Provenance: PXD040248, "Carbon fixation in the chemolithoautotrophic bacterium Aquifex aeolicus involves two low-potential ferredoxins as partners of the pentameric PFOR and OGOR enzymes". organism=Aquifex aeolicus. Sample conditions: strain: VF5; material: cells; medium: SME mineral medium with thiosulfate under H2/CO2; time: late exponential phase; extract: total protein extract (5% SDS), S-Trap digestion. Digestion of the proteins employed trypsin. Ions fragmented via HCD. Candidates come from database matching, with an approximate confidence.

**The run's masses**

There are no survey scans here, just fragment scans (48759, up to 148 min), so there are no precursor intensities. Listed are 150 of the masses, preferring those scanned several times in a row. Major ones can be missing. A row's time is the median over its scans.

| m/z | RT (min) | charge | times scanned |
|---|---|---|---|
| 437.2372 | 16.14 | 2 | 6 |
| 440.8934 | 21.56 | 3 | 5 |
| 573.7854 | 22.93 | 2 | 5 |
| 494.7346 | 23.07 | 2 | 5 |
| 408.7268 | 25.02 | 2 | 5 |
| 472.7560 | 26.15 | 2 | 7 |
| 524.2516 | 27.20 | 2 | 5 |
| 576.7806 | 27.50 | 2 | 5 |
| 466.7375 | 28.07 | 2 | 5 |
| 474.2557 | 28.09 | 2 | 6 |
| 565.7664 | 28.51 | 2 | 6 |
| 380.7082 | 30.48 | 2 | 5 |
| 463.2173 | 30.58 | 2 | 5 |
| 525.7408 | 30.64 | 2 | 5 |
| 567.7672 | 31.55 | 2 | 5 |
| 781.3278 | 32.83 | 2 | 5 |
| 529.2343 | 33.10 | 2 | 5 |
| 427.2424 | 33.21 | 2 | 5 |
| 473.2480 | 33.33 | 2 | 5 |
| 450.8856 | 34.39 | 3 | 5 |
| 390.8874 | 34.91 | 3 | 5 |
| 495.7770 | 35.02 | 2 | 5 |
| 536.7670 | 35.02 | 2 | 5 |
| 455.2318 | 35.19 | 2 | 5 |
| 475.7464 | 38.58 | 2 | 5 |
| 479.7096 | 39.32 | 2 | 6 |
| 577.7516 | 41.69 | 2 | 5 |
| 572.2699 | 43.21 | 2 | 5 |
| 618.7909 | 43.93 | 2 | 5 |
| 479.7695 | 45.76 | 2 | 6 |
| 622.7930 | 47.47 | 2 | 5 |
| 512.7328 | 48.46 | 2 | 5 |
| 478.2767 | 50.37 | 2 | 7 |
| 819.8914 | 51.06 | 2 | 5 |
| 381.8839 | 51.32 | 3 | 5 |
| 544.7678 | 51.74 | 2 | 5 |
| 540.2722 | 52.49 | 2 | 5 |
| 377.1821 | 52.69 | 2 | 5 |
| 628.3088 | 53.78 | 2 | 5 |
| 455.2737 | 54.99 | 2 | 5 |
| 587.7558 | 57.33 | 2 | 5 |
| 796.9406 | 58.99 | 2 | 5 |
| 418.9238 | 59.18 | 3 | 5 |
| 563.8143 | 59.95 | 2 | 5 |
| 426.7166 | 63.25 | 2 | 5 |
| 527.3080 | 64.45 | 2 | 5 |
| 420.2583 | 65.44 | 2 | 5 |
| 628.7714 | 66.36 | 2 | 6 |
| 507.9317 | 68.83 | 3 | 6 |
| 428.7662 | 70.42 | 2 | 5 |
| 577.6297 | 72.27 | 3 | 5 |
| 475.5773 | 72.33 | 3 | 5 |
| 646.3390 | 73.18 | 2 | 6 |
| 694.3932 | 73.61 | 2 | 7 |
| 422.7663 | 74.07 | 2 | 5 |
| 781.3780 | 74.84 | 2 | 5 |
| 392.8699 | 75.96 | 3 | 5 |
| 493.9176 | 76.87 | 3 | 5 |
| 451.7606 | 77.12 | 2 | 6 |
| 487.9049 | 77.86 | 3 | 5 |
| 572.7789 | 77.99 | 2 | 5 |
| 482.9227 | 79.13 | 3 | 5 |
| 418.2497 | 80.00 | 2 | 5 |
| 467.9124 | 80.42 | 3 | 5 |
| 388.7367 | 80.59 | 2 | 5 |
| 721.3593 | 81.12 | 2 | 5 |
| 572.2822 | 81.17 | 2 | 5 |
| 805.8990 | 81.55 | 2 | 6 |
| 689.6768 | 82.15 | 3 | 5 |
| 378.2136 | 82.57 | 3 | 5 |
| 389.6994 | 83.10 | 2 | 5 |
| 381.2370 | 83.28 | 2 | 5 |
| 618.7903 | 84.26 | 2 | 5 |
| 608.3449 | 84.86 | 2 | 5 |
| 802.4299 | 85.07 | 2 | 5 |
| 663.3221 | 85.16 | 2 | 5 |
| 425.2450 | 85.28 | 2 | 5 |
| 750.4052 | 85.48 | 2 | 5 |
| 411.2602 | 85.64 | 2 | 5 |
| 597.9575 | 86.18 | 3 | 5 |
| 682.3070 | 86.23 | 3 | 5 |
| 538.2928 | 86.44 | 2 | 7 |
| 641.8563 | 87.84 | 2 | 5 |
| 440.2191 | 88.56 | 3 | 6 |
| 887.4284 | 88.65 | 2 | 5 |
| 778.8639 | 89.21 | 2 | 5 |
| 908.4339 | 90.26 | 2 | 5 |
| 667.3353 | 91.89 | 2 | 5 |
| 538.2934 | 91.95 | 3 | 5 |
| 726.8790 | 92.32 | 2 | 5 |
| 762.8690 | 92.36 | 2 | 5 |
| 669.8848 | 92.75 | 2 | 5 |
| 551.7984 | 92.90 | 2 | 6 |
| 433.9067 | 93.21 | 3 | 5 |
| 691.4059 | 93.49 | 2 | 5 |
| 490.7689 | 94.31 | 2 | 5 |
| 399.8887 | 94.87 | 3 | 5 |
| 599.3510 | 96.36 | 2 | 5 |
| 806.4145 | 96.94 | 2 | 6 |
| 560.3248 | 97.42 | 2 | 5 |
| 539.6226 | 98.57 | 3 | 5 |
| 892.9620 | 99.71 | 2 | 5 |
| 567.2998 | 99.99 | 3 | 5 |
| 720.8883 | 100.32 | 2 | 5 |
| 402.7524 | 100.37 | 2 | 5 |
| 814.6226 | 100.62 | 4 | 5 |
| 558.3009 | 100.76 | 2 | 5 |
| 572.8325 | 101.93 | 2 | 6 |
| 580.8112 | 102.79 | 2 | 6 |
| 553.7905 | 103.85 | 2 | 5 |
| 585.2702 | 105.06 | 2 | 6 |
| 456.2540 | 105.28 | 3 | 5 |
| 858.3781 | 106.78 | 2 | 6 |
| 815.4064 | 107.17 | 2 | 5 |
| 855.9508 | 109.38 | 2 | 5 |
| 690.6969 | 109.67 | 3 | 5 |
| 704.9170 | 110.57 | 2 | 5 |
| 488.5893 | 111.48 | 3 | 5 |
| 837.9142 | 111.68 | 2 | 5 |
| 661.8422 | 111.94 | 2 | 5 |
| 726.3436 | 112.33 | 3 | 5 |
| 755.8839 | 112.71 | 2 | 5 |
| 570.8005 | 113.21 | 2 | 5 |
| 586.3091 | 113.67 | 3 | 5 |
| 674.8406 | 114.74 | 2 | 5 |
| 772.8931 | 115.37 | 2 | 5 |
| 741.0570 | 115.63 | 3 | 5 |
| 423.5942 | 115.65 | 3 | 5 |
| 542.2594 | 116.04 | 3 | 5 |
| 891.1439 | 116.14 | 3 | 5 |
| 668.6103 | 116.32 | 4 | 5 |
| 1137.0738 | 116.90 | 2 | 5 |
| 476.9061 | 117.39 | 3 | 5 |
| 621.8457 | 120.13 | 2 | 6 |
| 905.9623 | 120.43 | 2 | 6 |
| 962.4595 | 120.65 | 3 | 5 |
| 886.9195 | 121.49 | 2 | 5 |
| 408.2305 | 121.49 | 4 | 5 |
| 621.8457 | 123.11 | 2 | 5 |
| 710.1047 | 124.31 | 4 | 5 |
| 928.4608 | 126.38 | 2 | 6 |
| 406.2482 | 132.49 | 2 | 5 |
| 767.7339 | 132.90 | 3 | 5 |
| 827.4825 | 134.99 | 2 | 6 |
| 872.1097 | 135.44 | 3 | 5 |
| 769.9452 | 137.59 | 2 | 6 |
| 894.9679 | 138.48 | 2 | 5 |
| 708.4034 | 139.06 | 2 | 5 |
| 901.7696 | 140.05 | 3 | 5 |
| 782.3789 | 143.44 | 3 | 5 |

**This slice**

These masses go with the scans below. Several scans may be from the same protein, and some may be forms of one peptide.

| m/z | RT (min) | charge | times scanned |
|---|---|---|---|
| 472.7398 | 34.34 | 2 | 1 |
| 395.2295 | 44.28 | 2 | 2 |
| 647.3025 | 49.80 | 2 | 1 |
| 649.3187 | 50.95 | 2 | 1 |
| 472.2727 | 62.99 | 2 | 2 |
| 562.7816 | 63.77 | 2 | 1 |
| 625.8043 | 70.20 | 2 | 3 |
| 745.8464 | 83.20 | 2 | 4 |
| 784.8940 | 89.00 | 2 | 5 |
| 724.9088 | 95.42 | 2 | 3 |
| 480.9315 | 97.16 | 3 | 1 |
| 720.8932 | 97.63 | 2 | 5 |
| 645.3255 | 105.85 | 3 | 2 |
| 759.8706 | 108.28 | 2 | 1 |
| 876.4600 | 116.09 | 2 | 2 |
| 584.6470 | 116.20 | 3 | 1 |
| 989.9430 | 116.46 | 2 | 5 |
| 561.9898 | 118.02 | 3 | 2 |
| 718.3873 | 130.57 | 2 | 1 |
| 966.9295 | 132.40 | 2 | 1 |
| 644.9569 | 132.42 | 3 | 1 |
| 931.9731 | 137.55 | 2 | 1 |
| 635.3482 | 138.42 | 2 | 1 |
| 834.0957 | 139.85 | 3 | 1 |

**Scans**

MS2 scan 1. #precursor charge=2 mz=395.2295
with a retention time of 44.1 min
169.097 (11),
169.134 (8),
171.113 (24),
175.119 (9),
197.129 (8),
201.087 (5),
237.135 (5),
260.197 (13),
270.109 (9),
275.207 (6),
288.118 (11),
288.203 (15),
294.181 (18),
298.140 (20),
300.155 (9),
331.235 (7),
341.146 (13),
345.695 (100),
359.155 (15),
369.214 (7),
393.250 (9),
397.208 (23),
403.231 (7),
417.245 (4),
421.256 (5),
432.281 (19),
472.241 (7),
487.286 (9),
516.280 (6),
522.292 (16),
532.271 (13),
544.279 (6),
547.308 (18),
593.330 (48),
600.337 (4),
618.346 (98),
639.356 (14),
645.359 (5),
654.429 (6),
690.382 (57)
Ranked matches:
- VPAEVFK, 0.99
Marked peaks: [(169.10, "internal PA"), (169.13, "a2"), (197.13, "b2"), (201.09, "internal AE"), (294.18, "y2"), (298.14, "internal PAE"), (300.16, "internal AEV"), (345.70, "y6++"), (369.21, "a4"), (393.25, "y3"), (397.21, "b4"), (522.29, "y4"), (544.28, "internal PAEVF"), (593.33, "y5"), (690.38, "y6")]
Probably co-isolated: GLADTALK [z=2] - b2 171.11, y2 260.20, y3 331.24, y4 432.28, y5 547.31, y6 618.35

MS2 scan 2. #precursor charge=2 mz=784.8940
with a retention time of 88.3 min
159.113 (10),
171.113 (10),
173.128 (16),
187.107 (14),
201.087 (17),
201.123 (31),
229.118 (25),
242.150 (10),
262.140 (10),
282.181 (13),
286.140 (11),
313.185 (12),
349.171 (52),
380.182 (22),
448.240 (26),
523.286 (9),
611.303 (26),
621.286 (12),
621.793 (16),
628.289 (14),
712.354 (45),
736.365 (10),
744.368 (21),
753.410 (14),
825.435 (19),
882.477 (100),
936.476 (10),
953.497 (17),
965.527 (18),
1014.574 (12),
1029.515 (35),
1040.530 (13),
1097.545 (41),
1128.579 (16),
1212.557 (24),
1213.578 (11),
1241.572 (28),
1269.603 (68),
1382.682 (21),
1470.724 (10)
Ranked matches:
- VSLGDGSQITYVSDK, 0.99
Marked peaks: [(159.11, "a2"), (171.11, "internal LG"), (173.13, "internal SL-CO"), (187.11, "b2"), (201.12, "internal SL"), (242.15, "internal QI"), (262.14, "y2"), (282.18, "b3-H2O"), (286.14, "internal LGD"), (349.17, "y3"), (448.24, "y4"), (611.30, "y5"), (712.35, "y6"), (825.44, "y7"), (936.48, "y8-NH3"), (953.50, "y8"), (1040.53, "y9"), (1097.55, "y10"), (1212.56, "y11"), (1269.60, "y12"), (1382.68, "y13")]

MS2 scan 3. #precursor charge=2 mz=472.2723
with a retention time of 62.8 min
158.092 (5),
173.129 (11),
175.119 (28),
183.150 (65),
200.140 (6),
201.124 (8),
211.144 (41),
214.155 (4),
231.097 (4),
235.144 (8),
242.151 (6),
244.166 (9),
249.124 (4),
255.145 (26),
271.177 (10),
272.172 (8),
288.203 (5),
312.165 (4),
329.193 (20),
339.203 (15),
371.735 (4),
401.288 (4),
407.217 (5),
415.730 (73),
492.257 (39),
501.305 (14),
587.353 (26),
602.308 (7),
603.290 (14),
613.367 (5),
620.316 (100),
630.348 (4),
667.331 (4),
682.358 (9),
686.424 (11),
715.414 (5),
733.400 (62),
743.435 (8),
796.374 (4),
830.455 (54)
Ranked matches:
- IPIQYPGR, 0.95
Marked peaks: [(158.09, "y1-NH3"), (175.12, "y1"), (183.15, "a2"), (211.14, "b2"), (214.16, "internal IQ-CO"), (242.15, "internal IQ"), (312.17, "y3-NH3"), (329.19, "y3"), (339.20, "internal PIQ"), (407.22, "y7-NH3++"), (415.73, "y7++"), (492.26, "y4"), (603.29, "y5-NH3"), (620.32, "y5"), (733.40, "y6"), (830.46, "y7")]

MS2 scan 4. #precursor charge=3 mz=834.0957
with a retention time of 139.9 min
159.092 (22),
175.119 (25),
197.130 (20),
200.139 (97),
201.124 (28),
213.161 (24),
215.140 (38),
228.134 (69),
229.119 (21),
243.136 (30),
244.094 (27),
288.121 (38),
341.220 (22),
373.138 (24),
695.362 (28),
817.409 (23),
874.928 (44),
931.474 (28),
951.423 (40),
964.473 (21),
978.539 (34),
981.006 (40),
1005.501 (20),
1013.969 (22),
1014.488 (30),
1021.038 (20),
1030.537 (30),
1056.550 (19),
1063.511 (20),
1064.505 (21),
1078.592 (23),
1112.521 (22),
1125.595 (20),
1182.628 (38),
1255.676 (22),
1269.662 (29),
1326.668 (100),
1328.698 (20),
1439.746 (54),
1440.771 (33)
Ranked matches: unknown

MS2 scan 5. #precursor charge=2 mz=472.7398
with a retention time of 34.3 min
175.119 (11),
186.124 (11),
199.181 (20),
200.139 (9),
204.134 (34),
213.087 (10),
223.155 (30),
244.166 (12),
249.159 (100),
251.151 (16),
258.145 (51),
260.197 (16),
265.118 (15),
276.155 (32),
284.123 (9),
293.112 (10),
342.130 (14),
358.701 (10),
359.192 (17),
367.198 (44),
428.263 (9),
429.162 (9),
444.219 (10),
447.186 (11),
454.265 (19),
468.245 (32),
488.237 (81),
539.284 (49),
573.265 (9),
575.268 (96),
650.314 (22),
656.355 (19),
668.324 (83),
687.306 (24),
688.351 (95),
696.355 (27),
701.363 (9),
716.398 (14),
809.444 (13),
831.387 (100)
Ranked matches:
- IYEATYGK, 0.99
Marked peaks: [(186.12, "y2-H2O"), (204.13, "y2"), (249.16, "a2"), (367.20, "y3"), (468.25, "y4"), (539.28, "y5"), (650.31, "y6-H2O"), (668.32, "y6"), (831.39, "y7")]
Probably co-isolated: SGIISPDEK [z=2] - b3 258.15, y2 276.16, y4 488.24, y5 575.27, y6 688.35

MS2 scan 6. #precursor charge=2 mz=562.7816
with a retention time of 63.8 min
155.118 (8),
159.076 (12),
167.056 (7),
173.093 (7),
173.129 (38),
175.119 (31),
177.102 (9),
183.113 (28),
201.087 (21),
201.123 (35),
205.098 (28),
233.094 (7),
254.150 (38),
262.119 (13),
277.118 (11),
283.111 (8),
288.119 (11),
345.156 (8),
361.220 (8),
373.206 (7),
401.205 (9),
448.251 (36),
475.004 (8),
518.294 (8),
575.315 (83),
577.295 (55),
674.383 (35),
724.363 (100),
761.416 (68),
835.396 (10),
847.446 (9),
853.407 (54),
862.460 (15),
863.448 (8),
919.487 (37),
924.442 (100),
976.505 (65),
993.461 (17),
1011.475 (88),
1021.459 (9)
Ranked matches:
- LSAEFESSVR, 0.99
Marked peaks: [(159.08, "internal SA"), (173.09, "internal AE-CO"), (173.13, "a2"), (175.12, "y1"), (183.11, "b2-H2O"), (201.09, "internal AE"), (201.12, "b2"), (254.15, "b3-H2O"), (277.12, "internal EF"), (288.12, "internal SAE"), (361.22, "y3"), (373.21, "a4"), (401.21, "b4"), (448.25, "y4"), (577.30, "y5"), (724.36, "y6"), (835.40, "y7-H2O"), (853.41, "y7"), (924.44, "y8"), (993.46, "y9-H2O"), (1011.48, "y9")]
Probably co-isolated: FGGTSVGTLER [z=2] - b2 205.10, b3 262.12, y4 518.29, y5 575.32, y6 674.38, y7 761.42, y8 862.46, y9 919.49, y10 976.51

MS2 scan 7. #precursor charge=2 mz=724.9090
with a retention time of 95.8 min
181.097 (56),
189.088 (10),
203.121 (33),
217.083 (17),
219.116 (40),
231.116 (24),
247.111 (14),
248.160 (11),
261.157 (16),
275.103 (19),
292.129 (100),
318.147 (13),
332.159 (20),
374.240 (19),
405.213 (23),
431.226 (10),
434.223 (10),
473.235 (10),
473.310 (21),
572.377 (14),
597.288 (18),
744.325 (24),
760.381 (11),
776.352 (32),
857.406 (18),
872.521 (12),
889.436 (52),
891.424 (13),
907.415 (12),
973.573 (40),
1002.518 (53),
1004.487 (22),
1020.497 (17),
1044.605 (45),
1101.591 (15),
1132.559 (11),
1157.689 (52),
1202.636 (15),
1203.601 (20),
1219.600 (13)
Ranked matches:
- YQLATSNVVVLNK, 0.99
Marked peaks: [(261.16, "y2"), (275.10, "b2-NH3"), (292.13, "b2"), (374.24, "y3"), (405.21, "b3"), (473.31, "y4"), (572.38, "y5"), (872.52, "y8"), (973.57, "y9"), (1044.61, "y10"), (1157.69, "y11")]

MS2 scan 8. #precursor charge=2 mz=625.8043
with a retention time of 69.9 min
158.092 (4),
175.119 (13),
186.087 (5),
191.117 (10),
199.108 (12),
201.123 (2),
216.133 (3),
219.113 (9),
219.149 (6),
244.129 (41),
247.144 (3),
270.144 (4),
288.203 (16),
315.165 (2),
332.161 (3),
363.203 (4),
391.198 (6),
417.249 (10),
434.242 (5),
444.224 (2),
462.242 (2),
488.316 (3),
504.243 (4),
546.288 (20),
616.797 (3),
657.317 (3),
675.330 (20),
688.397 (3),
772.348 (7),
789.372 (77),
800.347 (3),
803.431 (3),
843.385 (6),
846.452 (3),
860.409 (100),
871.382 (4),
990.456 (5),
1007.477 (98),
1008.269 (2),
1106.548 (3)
Ranked matches:
- SGVFANEEEIR, 0.99
Marked peaks: [(158.09, "y1-NH3"), (175.12, "y1"), (186.09, "internal AN"), (191.12, "internal FA-CO"), (216.13, "a3"), (219.11, "internal FA"), (219.15, "internal VF-CO"), (244.13, "b3"), (247.14, "internal VF"), (288.20, "y2"), (363.20, "a4"), (391.20, "b4"), (417.25, "y3"), (444.22, "b5-H2O"), (504.24, "y8++"), (546.29, "y4"), (616.80, "precursor-H2O++"), (657.32, "y5-H2O"), (675.33, "y5"), (772.35, "y6-NH3"), (789.37, "y6"), (843.39, "y7-NH3"), (860.41, "y7"), (990.46, "y8-NH3"), (1007.48, "y8"), (1106.55, "y9")]

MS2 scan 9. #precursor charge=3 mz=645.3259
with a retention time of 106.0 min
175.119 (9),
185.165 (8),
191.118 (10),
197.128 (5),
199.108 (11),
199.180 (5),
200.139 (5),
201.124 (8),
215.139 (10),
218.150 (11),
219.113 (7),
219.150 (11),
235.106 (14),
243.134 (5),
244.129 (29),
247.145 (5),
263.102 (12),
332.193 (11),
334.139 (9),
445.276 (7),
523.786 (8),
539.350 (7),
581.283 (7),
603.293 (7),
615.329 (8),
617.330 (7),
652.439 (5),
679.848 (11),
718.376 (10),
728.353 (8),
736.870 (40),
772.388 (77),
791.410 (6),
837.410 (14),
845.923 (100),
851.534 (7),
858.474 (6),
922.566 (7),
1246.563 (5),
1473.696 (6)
Compared with scan 8, this peptide measures about 683.36 Da heavier. The peaks in common include that scan's b3. Shifted by that mass, divided by the ion's charge: that scan's y1 to 858.47 (y7 here), y8++ to 845.92 (y14++ here).
Ranked matches:
- SGVFANEEEIRQELNAK, 0.99
Marked peaks: [(191.12, "internal FA-CO"), (200.14, "y2-H2O"), (201.12, "y2-NH3"), (215.14, "internal EI-CO"), (218.15, "y2"), (219.11, "internal FA"), (219.15, "internal VF-CO"), (243.13, "internal EI"), (244.13, "b3"), (247.15, "internal VF"), (332.19, "y3"), (445.28, "y4"), (615.33, "y10++"), (679.85, "y11++"), (728.35, "y12-NH3++"), (736.87, "y12++"), (772.39, "y13++"), (837.41, "y14-NH3++"), (845.92, "y14++"), (858.47, "y7")]

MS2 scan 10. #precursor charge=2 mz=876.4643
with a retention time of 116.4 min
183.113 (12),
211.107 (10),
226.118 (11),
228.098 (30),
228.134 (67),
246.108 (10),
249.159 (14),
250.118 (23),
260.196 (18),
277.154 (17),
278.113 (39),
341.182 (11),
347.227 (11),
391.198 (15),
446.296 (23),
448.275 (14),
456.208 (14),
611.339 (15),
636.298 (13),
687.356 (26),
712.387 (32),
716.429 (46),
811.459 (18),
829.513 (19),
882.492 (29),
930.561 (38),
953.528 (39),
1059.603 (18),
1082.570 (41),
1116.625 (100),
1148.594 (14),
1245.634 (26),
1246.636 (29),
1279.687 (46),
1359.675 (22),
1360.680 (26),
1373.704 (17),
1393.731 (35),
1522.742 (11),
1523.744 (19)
Ranked matches:
- ASSLNYGETIGNVSVLK, 0.99
Marked peaks: [(228.10, "b3-H2O"), (246.11, "b3"), (250.12, "internal NY-CO"), (260.20, "y2"), (278.11, "internal NY"), (341.18, "b4-H2O"), (446.30, "y4"), (456.21, "b5-NH3"), (636.30, "b6"), (716.43, "y7"), (829.51, "y8"), (930.56, "y9"), (1059.60, "y10"), (1116.63, "y11"), (1279.69, "y12"), (1393.73, "y13")]
Probably co-isolated: INYNYEAAVTYTSLK [z=2] - b2 228.13, y3 347.23, b3 391.20, y4 448.28, y5 611.34, y6 712.39, y7 811.46, y8 882.49, y9 953.53, y10 1082.57, y11 1245.63, y12 1359.68, y13 1522.74

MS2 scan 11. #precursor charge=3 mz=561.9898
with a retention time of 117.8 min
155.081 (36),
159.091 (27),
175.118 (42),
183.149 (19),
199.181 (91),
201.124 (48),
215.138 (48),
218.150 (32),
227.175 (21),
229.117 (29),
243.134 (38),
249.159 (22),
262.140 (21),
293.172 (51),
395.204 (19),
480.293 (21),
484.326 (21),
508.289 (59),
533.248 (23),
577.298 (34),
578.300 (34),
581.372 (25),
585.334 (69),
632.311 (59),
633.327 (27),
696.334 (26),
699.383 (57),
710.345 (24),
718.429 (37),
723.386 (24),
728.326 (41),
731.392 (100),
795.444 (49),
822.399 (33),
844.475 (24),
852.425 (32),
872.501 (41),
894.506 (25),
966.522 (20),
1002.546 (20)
Ranked matches:
- LGSHIPIPGINPEALR, 0.90
Marked peaks: [(175.12, "y1"), (293.17, "y5++"), (395.20, "b4"), (480.29, "a5"), (508.29, "b5"), (585.33, "y5"), (699.38, "y6"), (718.43, "b7"), (795.44, "y7-NH3"), (872.50, "b9"), (966.52, "y9")]

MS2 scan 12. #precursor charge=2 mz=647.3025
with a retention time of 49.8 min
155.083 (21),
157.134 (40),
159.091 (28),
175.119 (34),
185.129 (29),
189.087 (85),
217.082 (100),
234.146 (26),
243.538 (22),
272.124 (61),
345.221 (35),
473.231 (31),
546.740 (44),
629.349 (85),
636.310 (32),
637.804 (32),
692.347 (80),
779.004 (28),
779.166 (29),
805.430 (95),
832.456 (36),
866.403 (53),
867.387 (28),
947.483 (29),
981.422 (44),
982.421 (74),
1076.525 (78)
Ranked matches: unidentified

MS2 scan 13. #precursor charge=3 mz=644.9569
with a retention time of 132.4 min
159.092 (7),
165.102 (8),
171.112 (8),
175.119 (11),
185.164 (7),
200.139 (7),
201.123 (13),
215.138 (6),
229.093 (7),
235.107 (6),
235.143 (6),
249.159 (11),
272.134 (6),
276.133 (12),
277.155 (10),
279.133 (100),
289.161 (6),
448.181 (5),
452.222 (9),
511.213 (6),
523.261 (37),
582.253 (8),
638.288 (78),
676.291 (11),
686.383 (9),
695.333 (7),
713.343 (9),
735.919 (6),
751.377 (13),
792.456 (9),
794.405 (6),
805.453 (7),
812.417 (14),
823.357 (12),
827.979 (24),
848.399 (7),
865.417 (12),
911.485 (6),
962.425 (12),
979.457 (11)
Ranked matches:
- FQGDLDFMNNIDAYNR, 0.99
Marked peaks: [(175.12, "y1"), (229.09, "internal NN"), (235.11, "internal AY"), (272.13, "y2-NH3"), (276.13, "b2"), (289.16, "y2"), (448.18, "b4"), (452.22, "y3"), (523.26, "y4"), (638.29, "y5"), (676.29, "b6"), (751.38, "y6"), (823.36, "b7"), (865.42, "y7"), (962.43, "y8-NH3"), (979.46, "y8")]

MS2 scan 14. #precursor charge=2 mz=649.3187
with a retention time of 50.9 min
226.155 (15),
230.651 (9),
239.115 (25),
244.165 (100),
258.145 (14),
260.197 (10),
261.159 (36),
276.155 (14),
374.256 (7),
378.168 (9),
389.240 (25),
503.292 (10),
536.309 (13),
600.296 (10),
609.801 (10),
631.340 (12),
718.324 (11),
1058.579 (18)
Ranked matches: not identified

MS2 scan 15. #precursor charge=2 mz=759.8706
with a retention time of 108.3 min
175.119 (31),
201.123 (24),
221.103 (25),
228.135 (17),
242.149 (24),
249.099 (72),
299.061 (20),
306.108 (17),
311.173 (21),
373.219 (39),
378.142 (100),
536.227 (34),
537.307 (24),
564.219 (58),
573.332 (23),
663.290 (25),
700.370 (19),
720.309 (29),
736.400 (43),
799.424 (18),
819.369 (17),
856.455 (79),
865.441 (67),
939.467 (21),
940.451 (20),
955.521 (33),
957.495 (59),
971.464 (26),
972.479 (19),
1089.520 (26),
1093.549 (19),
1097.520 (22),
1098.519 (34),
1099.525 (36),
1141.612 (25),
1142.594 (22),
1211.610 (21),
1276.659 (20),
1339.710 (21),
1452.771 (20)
Ranked matches:
- [-17.0265]-QHEWVGVYYVQK, 0.99
Marked peaks: [(221.10, "a2"), (228.14, "internal VQ"), (249.10, "b2"), (378.14, "b3"), (536.23, "a4"), (537.31, "y4"), (564.22, "b4"), (663.29, "b5"), (700.37, "y5"), (720.31, "b6"), (799.42, "y6"), (819.37, "b7"), (856.46, "y7"), (955.52, "y8"), (1141.61, "y9")]

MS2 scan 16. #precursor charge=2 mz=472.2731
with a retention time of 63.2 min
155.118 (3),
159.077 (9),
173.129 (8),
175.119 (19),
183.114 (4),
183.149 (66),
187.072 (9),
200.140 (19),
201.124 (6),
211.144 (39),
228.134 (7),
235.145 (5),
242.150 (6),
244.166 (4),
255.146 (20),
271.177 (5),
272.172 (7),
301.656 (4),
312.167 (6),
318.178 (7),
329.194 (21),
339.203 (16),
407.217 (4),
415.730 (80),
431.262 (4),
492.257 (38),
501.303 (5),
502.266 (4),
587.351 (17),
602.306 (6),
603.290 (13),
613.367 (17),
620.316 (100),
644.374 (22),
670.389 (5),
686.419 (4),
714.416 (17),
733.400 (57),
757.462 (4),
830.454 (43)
The same precursor as scan 3 and at about the same time. Shared peaks include scan 3's b2, y1, y3, y4, y5, y6, y7 and y7++.
Ranked matches:
- IPIQYPGR, 0.95
Marked peaks: [(175.12, "y1"), (183.15, "a2"), (211.14, "b2"), (242.15, "internal IQ"), (312.17, "y3-NH3"), (329.19, "y3"), (339.20, "internal PIQ"), (407.22, "y7-NH3++"), (415.73, "y7++"), (492.26, "y4"), (502.27, "internal PIQY"), (603.29, "y5-NH3"), (620.32, "y5"), (733.40, "y6"), (830.45, "y7")]

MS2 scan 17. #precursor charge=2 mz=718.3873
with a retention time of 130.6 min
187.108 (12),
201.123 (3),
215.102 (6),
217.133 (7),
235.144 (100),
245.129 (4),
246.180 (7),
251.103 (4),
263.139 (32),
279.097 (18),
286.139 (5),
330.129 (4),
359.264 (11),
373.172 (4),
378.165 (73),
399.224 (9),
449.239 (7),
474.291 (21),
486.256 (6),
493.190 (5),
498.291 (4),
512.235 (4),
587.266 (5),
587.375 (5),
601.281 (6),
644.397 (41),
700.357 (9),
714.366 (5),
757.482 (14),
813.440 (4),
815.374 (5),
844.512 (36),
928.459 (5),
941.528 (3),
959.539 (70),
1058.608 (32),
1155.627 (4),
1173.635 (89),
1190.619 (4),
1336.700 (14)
Ranked matches:
- VYDVDSLGIDLVK, 0.99
Marked peaks: [(187.11, "internal DV-CO"), (201.12, "internal SL"), (215.10, "internal DV"), (235.14, "a2"), (245.13, "b2-H2O"), (246.18, "y2"), (251.10, "internal YD-CO"), (263.14, "b2"), (279.10, "internal YD"), (286.14, "internal GID"), (330.13, "internal DVD"), (359.26, "y3"), (373.17, "internal DSLG"), (378.17, "b3"), (399.22, "internal LGID"), (474.29, "y4"), (493.19, "internal YDVD"), (587.38, "y5"), (644.40, "y6"), (757.48, "y7"), (844.51, "y8"), (941.53, "y9-H2O"), (959.54, "y9"), (1058.61, "y10"), (1155.63, "y11-H2O"), (1173.64, "y11"), (1336.70, "y12")]

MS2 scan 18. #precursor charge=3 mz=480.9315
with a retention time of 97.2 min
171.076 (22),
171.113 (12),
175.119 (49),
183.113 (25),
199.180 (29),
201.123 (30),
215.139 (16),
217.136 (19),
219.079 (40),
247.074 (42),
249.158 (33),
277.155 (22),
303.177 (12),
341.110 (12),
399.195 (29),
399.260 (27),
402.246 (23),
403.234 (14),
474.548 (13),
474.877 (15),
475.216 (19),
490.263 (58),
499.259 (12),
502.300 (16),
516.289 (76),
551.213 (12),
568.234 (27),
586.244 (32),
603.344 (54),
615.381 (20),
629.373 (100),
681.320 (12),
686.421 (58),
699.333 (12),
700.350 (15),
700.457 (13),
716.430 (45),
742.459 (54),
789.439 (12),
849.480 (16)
Ranked matches:
- EVDNQLLLNVQR, 0.99
Marked peaks: [(175.12, "y1"), (201.12, "a2"), (303.18, "y2"), (402.25, "y3"), (499.26, "y4-NH3"), (516.29, "y4"), (568.23, "b5-H2O"), (586.24, "b5"), (629.37, "y5"), (681.32, "b6-H2O"), (699.33, "b6"), (742.46, "y6")]
Probably co-isolated: LYALVLDR [z=2] - b2 277.16, y4 502.30, y5 615.38, y6 686.42, y7 849.48

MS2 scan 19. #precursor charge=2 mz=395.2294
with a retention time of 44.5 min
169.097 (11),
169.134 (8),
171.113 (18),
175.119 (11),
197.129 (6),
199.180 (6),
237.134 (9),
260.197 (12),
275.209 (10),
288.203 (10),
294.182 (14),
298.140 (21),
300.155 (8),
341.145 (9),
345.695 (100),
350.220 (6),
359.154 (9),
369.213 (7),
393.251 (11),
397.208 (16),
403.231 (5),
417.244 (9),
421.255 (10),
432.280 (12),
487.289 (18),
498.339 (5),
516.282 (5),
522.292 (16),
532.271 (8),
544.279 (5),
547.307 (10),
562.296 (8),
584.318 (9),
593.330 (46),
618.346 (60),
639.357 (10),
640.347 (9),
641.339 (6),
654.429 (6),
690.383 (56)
The same precursor as scan 1 and at about the same time. Recurring here: that scan's b2, b4, y2, y3, y4, y5, y6 and y6++.
Ranked matches:
- VPAEVFK, 0.99
Marked peaks: [(169.10, "internal PA"), (169.13, "a2"), (197.13, "b2"), (294.18, "y2"), (298.14, "internal PAE"), (300.16, "internal AEV"), (345.70, "y6++"), (369.21, "a4"), (393.25, "y3"), (397.21, "b4"), (522.29, "y4"), (544.28, "internal PAEVF"), (593.33, "y5"), (690.38, "y6")]

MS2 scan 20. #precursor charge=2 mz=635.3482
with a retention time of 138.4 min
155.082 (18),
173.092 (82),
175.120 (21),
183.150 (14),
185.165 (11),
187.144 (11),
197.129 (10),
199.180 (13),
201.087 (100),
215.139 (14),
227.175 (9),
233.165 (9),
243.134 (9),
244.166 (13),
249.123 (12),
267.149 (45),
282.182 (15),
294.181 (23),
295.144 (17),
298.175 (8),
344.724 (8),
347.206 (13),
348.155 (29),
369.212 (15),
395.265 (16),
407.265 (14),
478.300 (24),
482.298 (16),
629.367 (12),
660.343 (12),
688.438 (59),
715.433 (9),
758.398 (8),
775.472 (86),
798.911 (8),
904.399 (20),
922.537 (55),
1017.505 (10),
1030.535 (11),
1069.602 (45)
Ranked matches:
- AEFFSPIALFK, 0.99
Marked peaks: [(173.09, "a2"), (201.09, "b2"), (267.15, "internal FF-CO"), (282.18, "internal PIA"), (294.18, "y2"), (295.14, "internal FF"), (298.18, "internal SPI"), (344.72, "y6++"), (348.16, "b3"), (369.21, "internal SPIA"), (395.27, "internal PIAL"), (407.27, "y3"), (478.30, "y4"), (688.44, "y6"), (775.47, "y7"), (922.54, "y8"), (1069.60, "y9")]

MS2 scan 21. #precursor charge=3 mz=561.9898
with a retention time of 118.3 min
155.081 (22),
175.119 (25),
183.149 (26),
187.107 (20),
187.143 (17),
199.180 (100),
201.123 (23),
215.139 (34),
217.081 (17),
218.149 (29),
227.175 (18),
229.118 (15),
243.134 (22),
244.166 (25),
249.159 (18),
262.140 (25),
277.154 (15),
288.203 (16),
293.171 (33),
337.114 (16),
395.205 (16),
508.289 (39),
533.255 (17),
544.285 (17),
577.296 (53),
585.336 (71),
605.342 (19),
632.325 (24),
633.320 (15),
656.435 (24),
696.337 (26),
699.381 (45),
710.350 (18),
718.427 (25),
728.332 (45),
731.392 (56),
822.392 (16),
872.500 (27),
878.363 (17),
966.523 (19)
Same precursor as scan 11. Recurring here: that scan's b4, b5, b7, b9, y1, y5, y5++ and y6.
Ranked matches:
- LGSHIPIPGINPEALR, 0.99
Marked peaks: [(175.12, "y1"), (288.20, "y2"), (293.17, "y5++"), (395.21, "b4"), (508.29, "b5"), (585.34, "y5"), (605.34, "b6"), (699.38, "y6"), (718.43, "b7"), (872.50, "b9")]

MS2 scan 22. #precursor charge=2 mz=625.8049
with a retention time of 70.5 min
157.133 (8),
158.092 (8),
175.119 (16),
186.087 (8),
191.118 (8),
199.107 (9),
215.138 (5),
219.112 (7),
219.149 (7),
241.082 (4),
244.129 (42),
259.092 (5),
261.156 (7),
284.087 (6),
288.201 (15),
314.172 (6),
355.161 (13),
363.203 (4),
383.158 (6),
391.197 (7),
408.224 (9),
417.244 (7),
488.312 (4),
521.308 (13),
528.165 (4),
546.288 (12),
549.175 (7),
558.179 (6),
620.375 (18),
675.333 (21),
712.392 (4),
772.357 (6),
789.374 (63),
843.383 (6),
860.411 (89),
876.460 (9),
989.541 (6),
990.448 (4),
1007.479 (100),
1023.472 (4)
Same precursor as scan 8. The peaks in common include scan 8's y1, y2, y3, y4, y5, y6, y7 and y8.
Ranked matches:
- SGVFANEEEIR, 0.99
Marked peaks: [(158.09, "y1-NH3"), (175.12, "y1"), (186.09, "internal AN"), (191.12, "internal FA-CO"), (219.11, "internal FA"), (241.08, "internal EE-H2O"), (244.13, "b3"), (259.09, "internal EE"), (288.20, "y2"), (363.20, "a4"), (391.20, "b4"), (417.24, "y3"), (546.29, "y4"), (675.33, "y5"), (789.37, "y6"), (843.38, "y7-NH3"), (860.41, "y7"), (990.45, "y8-NH3"), (1007.48, "y8")]

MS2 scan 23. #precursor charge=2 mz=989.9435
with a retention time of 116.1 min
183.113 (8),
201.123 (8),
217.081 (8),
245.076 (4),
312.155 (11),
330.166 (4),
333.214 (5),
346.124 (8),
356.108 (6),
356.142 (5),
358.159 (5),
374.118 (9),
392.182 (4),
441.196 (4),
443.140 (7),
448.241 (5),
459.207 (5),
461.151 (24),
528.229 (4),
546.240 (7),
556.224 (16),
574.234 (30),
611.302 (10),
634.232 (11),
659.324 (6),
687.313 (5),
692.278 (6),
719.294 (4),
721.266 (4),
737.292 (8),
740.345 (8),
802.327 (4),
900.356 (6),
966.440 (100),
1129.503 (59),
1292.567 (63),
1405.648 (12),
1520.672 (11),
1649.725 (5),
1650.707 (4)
Ranked matches:
- ISEEDIYYPEEYDSVK, 0.99
Marked peaks: [(183.11, "b2-H2O"), (201.12, "b2"), (217.08, "internal SE"), (245.08, "internal ED"), (312.16, "b3-H2O"), (330.17, "b3"), (333.21, "y3"), (346.12, "internal SEE"), (356.11, "internal EED-H2O"), (356.14, "internal PEE"), (358.16, "internal EDI"), (374.12, "internal EED"), (392.18, "internal DIY"), (441.20, "b4-H2O"), (448.24, "y4"), (459.21, "b4"), (461.15, "internal SEED"), (546.24, "a5"), (556.22, "b5-H2O"), (574.23, "b5"), (611.30, "y5"), (634.23, "internal PEEYD"), (659.32, "a6"), (687.31, "b6"), (721.27, "internal PEEYDS"), (740.35, "y6"), (966.44, "y8"), (1129.50, "y9"), (1292.57, "y10"), (1405.65, "y11"), (1520.67, "y12"), (1649.73, "y13")]

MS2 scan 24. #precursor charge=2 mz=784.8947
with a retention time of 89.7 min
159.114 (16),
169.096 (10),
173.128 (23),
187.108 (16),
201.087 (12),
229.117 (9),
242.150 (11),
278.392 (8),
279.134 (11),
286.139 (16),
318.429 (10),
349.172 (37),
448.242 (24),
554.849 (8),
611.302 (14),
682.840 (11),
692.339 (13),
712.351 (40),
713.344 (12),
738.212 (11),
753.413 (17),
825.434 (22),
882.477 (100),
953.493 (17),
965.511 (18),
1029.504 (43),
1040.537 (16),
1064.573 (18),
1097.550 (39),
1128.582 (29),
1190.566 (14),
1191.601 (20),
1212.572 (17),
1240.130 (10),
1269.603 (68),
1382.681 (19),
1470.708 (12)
The same precursor as scan 2. Shared peaks include scan 2's y6, y7, y8, y9, y10, y11, y12 and y13.
Ranked matches:
- VSLGDGSQITYVSDK, 0.99
Marked peaks: [(159.11, "a2"), (169.10, "b2-H2O"), (187.11, "b2"), (242.15, "internal QI"), (286.14, "internal LGD"), (349.17, "y3"), (448.24, "y4"), (611.30, "y5"), (682.84, "y13-H2O++"), (712.35, "y6"), (825.43, "y7"), (953.49, "y8"), (1040.54, "y9"), (1097.55, "y10"), (1212.57, "y11"), (1269.60, "y12"), (1382.68, "y13")]

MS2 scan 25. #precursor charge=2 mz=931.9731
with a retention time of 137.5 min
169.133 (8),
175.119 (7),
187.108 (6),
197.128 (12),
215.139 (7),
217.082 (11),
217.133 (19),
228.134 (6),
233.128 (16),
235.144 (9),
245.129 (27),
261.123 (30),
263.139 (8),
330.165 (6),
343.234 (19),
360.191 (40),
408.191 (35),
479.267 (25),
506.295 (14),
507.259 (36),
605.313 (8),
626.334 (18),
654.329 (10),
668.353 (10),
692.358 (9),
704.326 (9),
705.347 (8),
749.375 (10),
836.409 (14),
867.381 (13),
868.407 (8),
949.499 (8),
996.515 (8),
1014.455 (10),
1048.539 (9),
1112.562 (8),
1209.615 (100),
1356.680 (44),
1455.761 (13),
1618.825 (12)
Ranked matches:
- FPYVFPYLSGGEYPVK, 0.99
Marked peaks: [(169.13, "internal PV-CO"), (197.13, "internal PV"), (217.13, "a2"), (233.13, "internal PY-CO"), (235.14, "internal YV-CO"), (245.13, "b2"), (261.12, "internal PY"), (263.14, "internal YV"), (343.23, "y3"), (360.19, "internal PYV"), (408.19, "b3"), (479.27, "a4"), (506.30, "y4"), (507.26, "b4"), (605.31, "y11++"), (626.33, "a5"), (654.33, "b5"), (692.36, "y6"), (749.38, "y7"), (836.41, "y8"), (949.50, "y9"), (1112.56, "y10"), (1209.62, "y11"), (1356.68, "y12"), (1455.76, "y13"), (1618.83, "y14")]

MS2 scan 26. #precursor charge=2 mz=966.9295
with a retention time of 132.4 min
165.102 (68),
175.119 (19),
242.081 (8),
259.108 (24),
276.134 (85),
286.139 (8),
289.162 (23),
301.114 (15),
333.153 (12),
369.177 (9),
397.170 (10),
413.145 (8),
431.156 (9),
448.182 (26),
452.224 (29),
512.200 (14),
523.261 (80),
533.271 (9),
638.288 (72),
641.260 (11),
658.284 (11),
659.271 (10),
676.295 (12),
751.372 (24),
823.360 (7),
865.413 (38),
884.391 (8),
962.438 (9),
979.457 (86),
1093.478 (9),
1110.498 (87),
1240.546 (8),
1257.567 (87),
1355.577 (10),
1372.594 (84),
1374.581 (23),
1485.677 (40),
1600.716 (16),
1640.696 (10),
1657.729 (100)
Same neutral mass as scan 13, at another charge and at about the same time. Shared peaks include that scan's y1, y2, y3, y4, y5, y6, y7 and y8.
Ranked matches:
- FQGDLDFMNNIDAYNR, 0.99
Marked peaks: [(175.12, "y1"), (259.11, "b2-NH3"), (276.13, "b2"), (286.14, "internal GDL"), (289.16, "y2"), (301.11, "internal QGD"), (333.15, "b3"), (431.16, "b4-NH3"), (448.18, "b4"), (452.22, "y3"), (523.26, "y4"), (638.29, "y5"), (658.28, "b6-H2O"), (659.27, "b6-NH3"), (676.30, "b6"), (751.37, "y6"), (823.36, "b7"), (865.41, "y7"), (884.39, "y15-H2O++"), (962.44, "y8-NH3"), (979.46, "y8"), (1093.48, "y9-NH3"), (1110.50, "y9"), (1240.55, "y10-NH3"), (1257.57, "y10"), (1355.58, "y11-NH3"), (1372.59, "y11"), (1485.68, "y12"), (1600.72, "y13"), (1640.70, "y14-NH3"), (1657.73, "y14")]

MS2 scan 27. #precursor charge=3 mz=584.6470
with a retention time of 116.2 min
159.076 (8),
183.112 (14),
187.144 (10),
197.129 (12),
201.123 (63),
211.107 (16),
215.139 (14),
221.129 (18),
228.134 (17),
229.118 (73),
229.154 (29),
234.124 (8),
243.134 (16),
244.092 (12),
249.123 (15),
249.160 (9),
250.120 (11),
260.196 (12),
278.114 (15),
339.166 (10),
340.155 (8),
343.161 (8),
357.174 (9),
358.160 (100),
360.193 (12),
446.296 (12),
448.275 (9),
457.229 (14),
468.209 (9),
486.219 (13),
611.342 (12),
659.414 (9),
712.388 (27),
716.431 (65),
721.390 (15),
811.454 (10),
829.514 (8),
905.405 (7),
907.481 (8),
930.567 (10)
The same neutral mass as scan 10, in a different charge state and at about the same time. Shared peaks include scan 10's y2, y4, y7, y8 and y9.
Ranked matches:
- ASSLNYGETIGNVSVLK, 0.90
Marked peaks: [(159.08, "b2"), (215.14, "y4-NH3++"), (260.20, "y2"), (446.30, "y4"), (659.41, "y6"), (716.43, "y7"), (829.51, "y8"), (905.41, "b9-H2O"), (930.57, "y9")]
Probably co-isolated: INYNYEAAVTYTSLK [z=3] - b2 228.13, y4 448.28, y5 611.34, y6 712.39, y7 811.45

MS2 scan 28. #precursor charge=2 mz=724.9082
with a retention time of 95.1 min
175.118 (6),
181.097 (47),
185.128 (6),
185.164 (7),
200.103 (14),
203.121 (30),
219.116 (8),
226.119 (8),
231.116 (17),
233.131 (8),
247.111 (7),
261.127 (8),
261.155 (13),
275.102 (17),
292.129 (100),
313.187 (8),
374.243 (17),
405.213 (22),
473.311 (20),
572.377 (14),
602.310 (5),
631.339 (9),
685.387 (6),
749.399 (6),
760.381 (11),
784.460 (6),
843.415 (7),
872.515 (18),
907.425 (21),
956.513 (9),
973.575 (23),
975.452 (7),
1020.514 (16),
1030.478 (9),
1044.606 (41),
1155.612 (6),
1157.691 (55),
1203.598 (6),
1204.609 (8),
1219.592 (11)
Same precursor as scan 7. The peaks in common include scan 7's y2, y3, y4, y5, y8, y9, y10 and y11.
Ranked matches:
- YQLATSNVVVLNK, 0.99
Marked peaks: [(185.13, "internal LA"), (261.16, "y2"), (275.10, "b2-NH3"), (292.13, "b2"), (313.19, "internal QLA"), (374.24, "y3"), (405.21, "b3"), (473.31, "y4"), (572.38, "y5"), (872.52, "y8"), (973.58, "y9"), (1044.61, "y10"), (1157.69, "y11")]

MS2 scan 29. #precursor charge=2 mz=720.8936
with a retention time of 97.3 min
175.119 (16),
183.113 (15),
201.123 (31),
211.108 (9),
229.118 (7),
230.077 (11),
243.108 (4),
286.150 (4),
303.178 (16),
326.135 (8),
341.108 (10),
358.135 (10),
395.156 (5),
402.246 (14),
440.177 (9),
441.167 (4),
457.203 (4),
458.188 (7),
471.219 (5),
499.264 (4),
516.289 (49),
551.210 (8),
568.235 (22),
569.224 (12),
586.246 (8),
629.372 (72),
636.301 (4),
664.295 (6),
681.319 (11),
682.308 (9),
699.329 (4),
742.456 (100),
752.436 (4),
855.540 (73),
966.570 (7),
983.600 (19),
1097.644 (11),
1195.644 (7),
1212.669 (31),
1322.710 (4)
Same neutral mass as scan 18, at another charge and at about the same time. The peaks in common include that scan's b5, b6, y1, y2, y3, y4, y5 and y6.
Ranked matches:
- EVDNQLLLNVQR, 0.99
Marked peaks: [(175.12, "y1"), (201.12, "a2"), (211.11, "b2-H2O"), (229.12, "b2"), (230.08, "internal DN"), (243.11, "internal NQ"), (286.15, "y2-NH3"), (303.18, "y2"), (326.14, "b3-H2O"), (358.14, "internal DNQ"), (402.25, "y3"), (440.18, "b4-H2O"), (457.20, "internal VDNQ"), (458.19, "b4"), (471.22, "internal DNQL"), (499.26, "y4-NH3"), (516.29, "y4"), (568.24, "b5-H2O"), (569.22, "b5-NH3"), (586.25, "b5"), (629.37, "y5"), (681.32, "b6-H2O"), (682.31, "b6-NH3"), (699.33, "b6"), (742.46, "y6"), (855.54, "y7"), (966.57, "y8-NH3"), (983.60, "y8"), (1097.64, "y9"), (1195.64, "y10-NH3"), (1212.67, "y10")]

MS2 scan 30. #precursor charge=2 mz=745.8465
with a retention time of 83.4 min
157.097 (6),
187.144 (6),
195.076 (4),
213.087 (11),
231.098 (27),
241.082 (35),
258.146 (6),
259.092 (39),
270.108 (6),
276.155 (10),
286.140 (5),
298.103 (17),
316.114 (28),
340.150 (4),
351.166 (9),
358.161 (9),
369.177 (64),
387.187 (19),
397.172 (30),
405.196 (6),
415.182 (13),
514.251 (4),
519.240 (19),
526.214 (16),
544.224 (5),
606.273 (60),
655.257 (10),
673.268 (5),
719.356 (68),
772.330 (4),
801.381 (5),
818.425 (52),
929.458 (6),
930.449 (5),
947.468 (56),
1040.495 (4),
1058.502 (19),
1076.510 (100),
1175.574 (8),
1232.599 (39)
Ranked matches:
- EEGVEEVLSNEEK, 0.99
Marked peaks: [(157.10, "internal GV"), (231.10, "a2"), (241.08, "b2-H2O"), (258.15, "y2-H2O"), (259.09, "b2"), (276.16, "y2"), (286.14, "internal EGV"), (298.10, "b3-H2O"), (316.11, "b3"), (340.15, "internal VEE-H2O"), (358.16, "internal VEE"), (387.19, "y3-H2O"), (397.17, "b4-H2O"), (405.20, "y3"), (415.18, "b4"), (519.24, "y4"), (526.21, "b5-H2O"), (544.22, "b5"), (606.27, "y5"), (655.26, "b6-H2O"), (673.27, "b6"), (719.36, "y6"), (772.33, "b7"), (818.43, "y7"), (929.46, "y8-H2O"), (930.45, "y8-NH3"), (947.47, "y8"), (1058.50, "y9-H2O"), (1076.51, "y9"), (1175.57, "y10"), (1232.60, "y11")]

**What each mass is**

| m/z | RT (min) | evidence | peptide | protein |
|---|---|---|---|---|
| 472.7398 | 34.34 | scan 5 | IYEATYGK | cobW |
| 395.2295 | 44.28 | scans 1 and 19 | VPAEVFK | cobW |
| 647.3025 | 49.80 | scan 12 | unlabelled | - |
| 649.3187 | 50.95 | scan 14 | unlabelled | - |
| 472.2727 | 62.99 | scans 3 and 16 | IPIQYPGR | secY |
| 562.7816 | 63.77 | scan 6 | LSAEFESSVR | cobW |
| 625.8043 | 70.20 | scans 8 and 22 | SGVFANEEEIR | Uncharacterized protein (O66697) |
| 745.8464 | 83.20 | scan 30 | EEGVEEVLSNEEK | Uncharacterized protein (O66697) |
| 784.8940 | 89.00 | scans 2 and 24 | VSLGDGSQITYVSDK | Uncharacterized protein (O66697) |
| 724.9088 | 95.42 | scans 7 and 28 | YQLATSNVVVLNK | cobW |
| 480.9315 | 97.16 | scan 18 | EVDNQLLLNVQR | Uncharacterized protein (O66697) |
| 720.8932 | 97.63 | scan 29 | EVDNQLLLNVQR | Uncharacterized protein (O66697) |
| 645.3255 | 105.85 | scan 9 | SGVFANEEEIRQELNAK | Uncharacterized protein (O66697) |
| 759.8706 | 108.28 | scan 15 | [-17.0265]-QHEWVGVYYVQK | CRISPR-associated protein Cas5 (O66696) |
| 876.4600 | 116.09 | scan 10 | ASSLNYGETIGNVSVLK | Uncharacterized protein (O66697) |
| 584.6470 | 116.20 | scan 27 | ASSLNYGETIGNVSVLK | Uncharacterized protein (O66697) |
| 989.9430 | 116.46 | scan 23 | ISEEDIYYPEEYDSVK | Uncharacterized protein (O66697) |
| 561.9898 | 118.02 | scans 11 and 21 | LGSHIPIPGINPEALR | secY |
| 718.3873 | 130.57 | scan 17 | VYDVDSLGIDLVK | Uncharacterized protein (O66697) |
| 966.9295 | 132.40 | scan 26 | FQGDLDFMNNIDAYNR | Uncharacterized protein (O66697) |
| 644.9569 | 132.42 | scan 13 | FQGDLDFMNNIDAYNR | Uncharacterized protein (O66697) |
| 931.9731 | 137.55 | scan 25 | FPYVFPYLSGGEYPVK | CRISPR-associated protein Cas5 (O66696) |
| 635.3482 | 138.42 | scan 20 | AEFFSPIALFK | CRISPR-associated protein Cas5 (O66696) |
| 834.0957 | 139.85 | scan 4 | unlabelled | - |

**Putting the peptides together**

- Scans 1, 5, 6, 7, 19 and 28: 4 peptides of Cobalamin synthesis related protein CobW (cobW, O66539). These scans cover residues 68-77, 135-147 and 187-201 of its 292 residues.
- Scans 2, 8, 9, 10, 13, 17, 18, 22, 23, 24, 26, 27, 29 and 30: 9 peptides of Uncharacterized protein (aq_374, O66697). These scans cover residues 14-30, 32-46, 98-110, 140-155, 171-186, 226-238, 288-299 and 319-335 of its 357 residues.
- Scans 3, 11, 16 and 21: 2 peptides of Protein translocase subunit SecY (secY, O66491). These scans cover residues 30-45 and 242-249 of its 429 residues.
- Scans 15, 20 and 25: 3 peptides of CRISPR-associated protein Cas5 (aq_373, O66696). These scans cover residues 6-16, 115-130 and 188-199 of its 219 residues.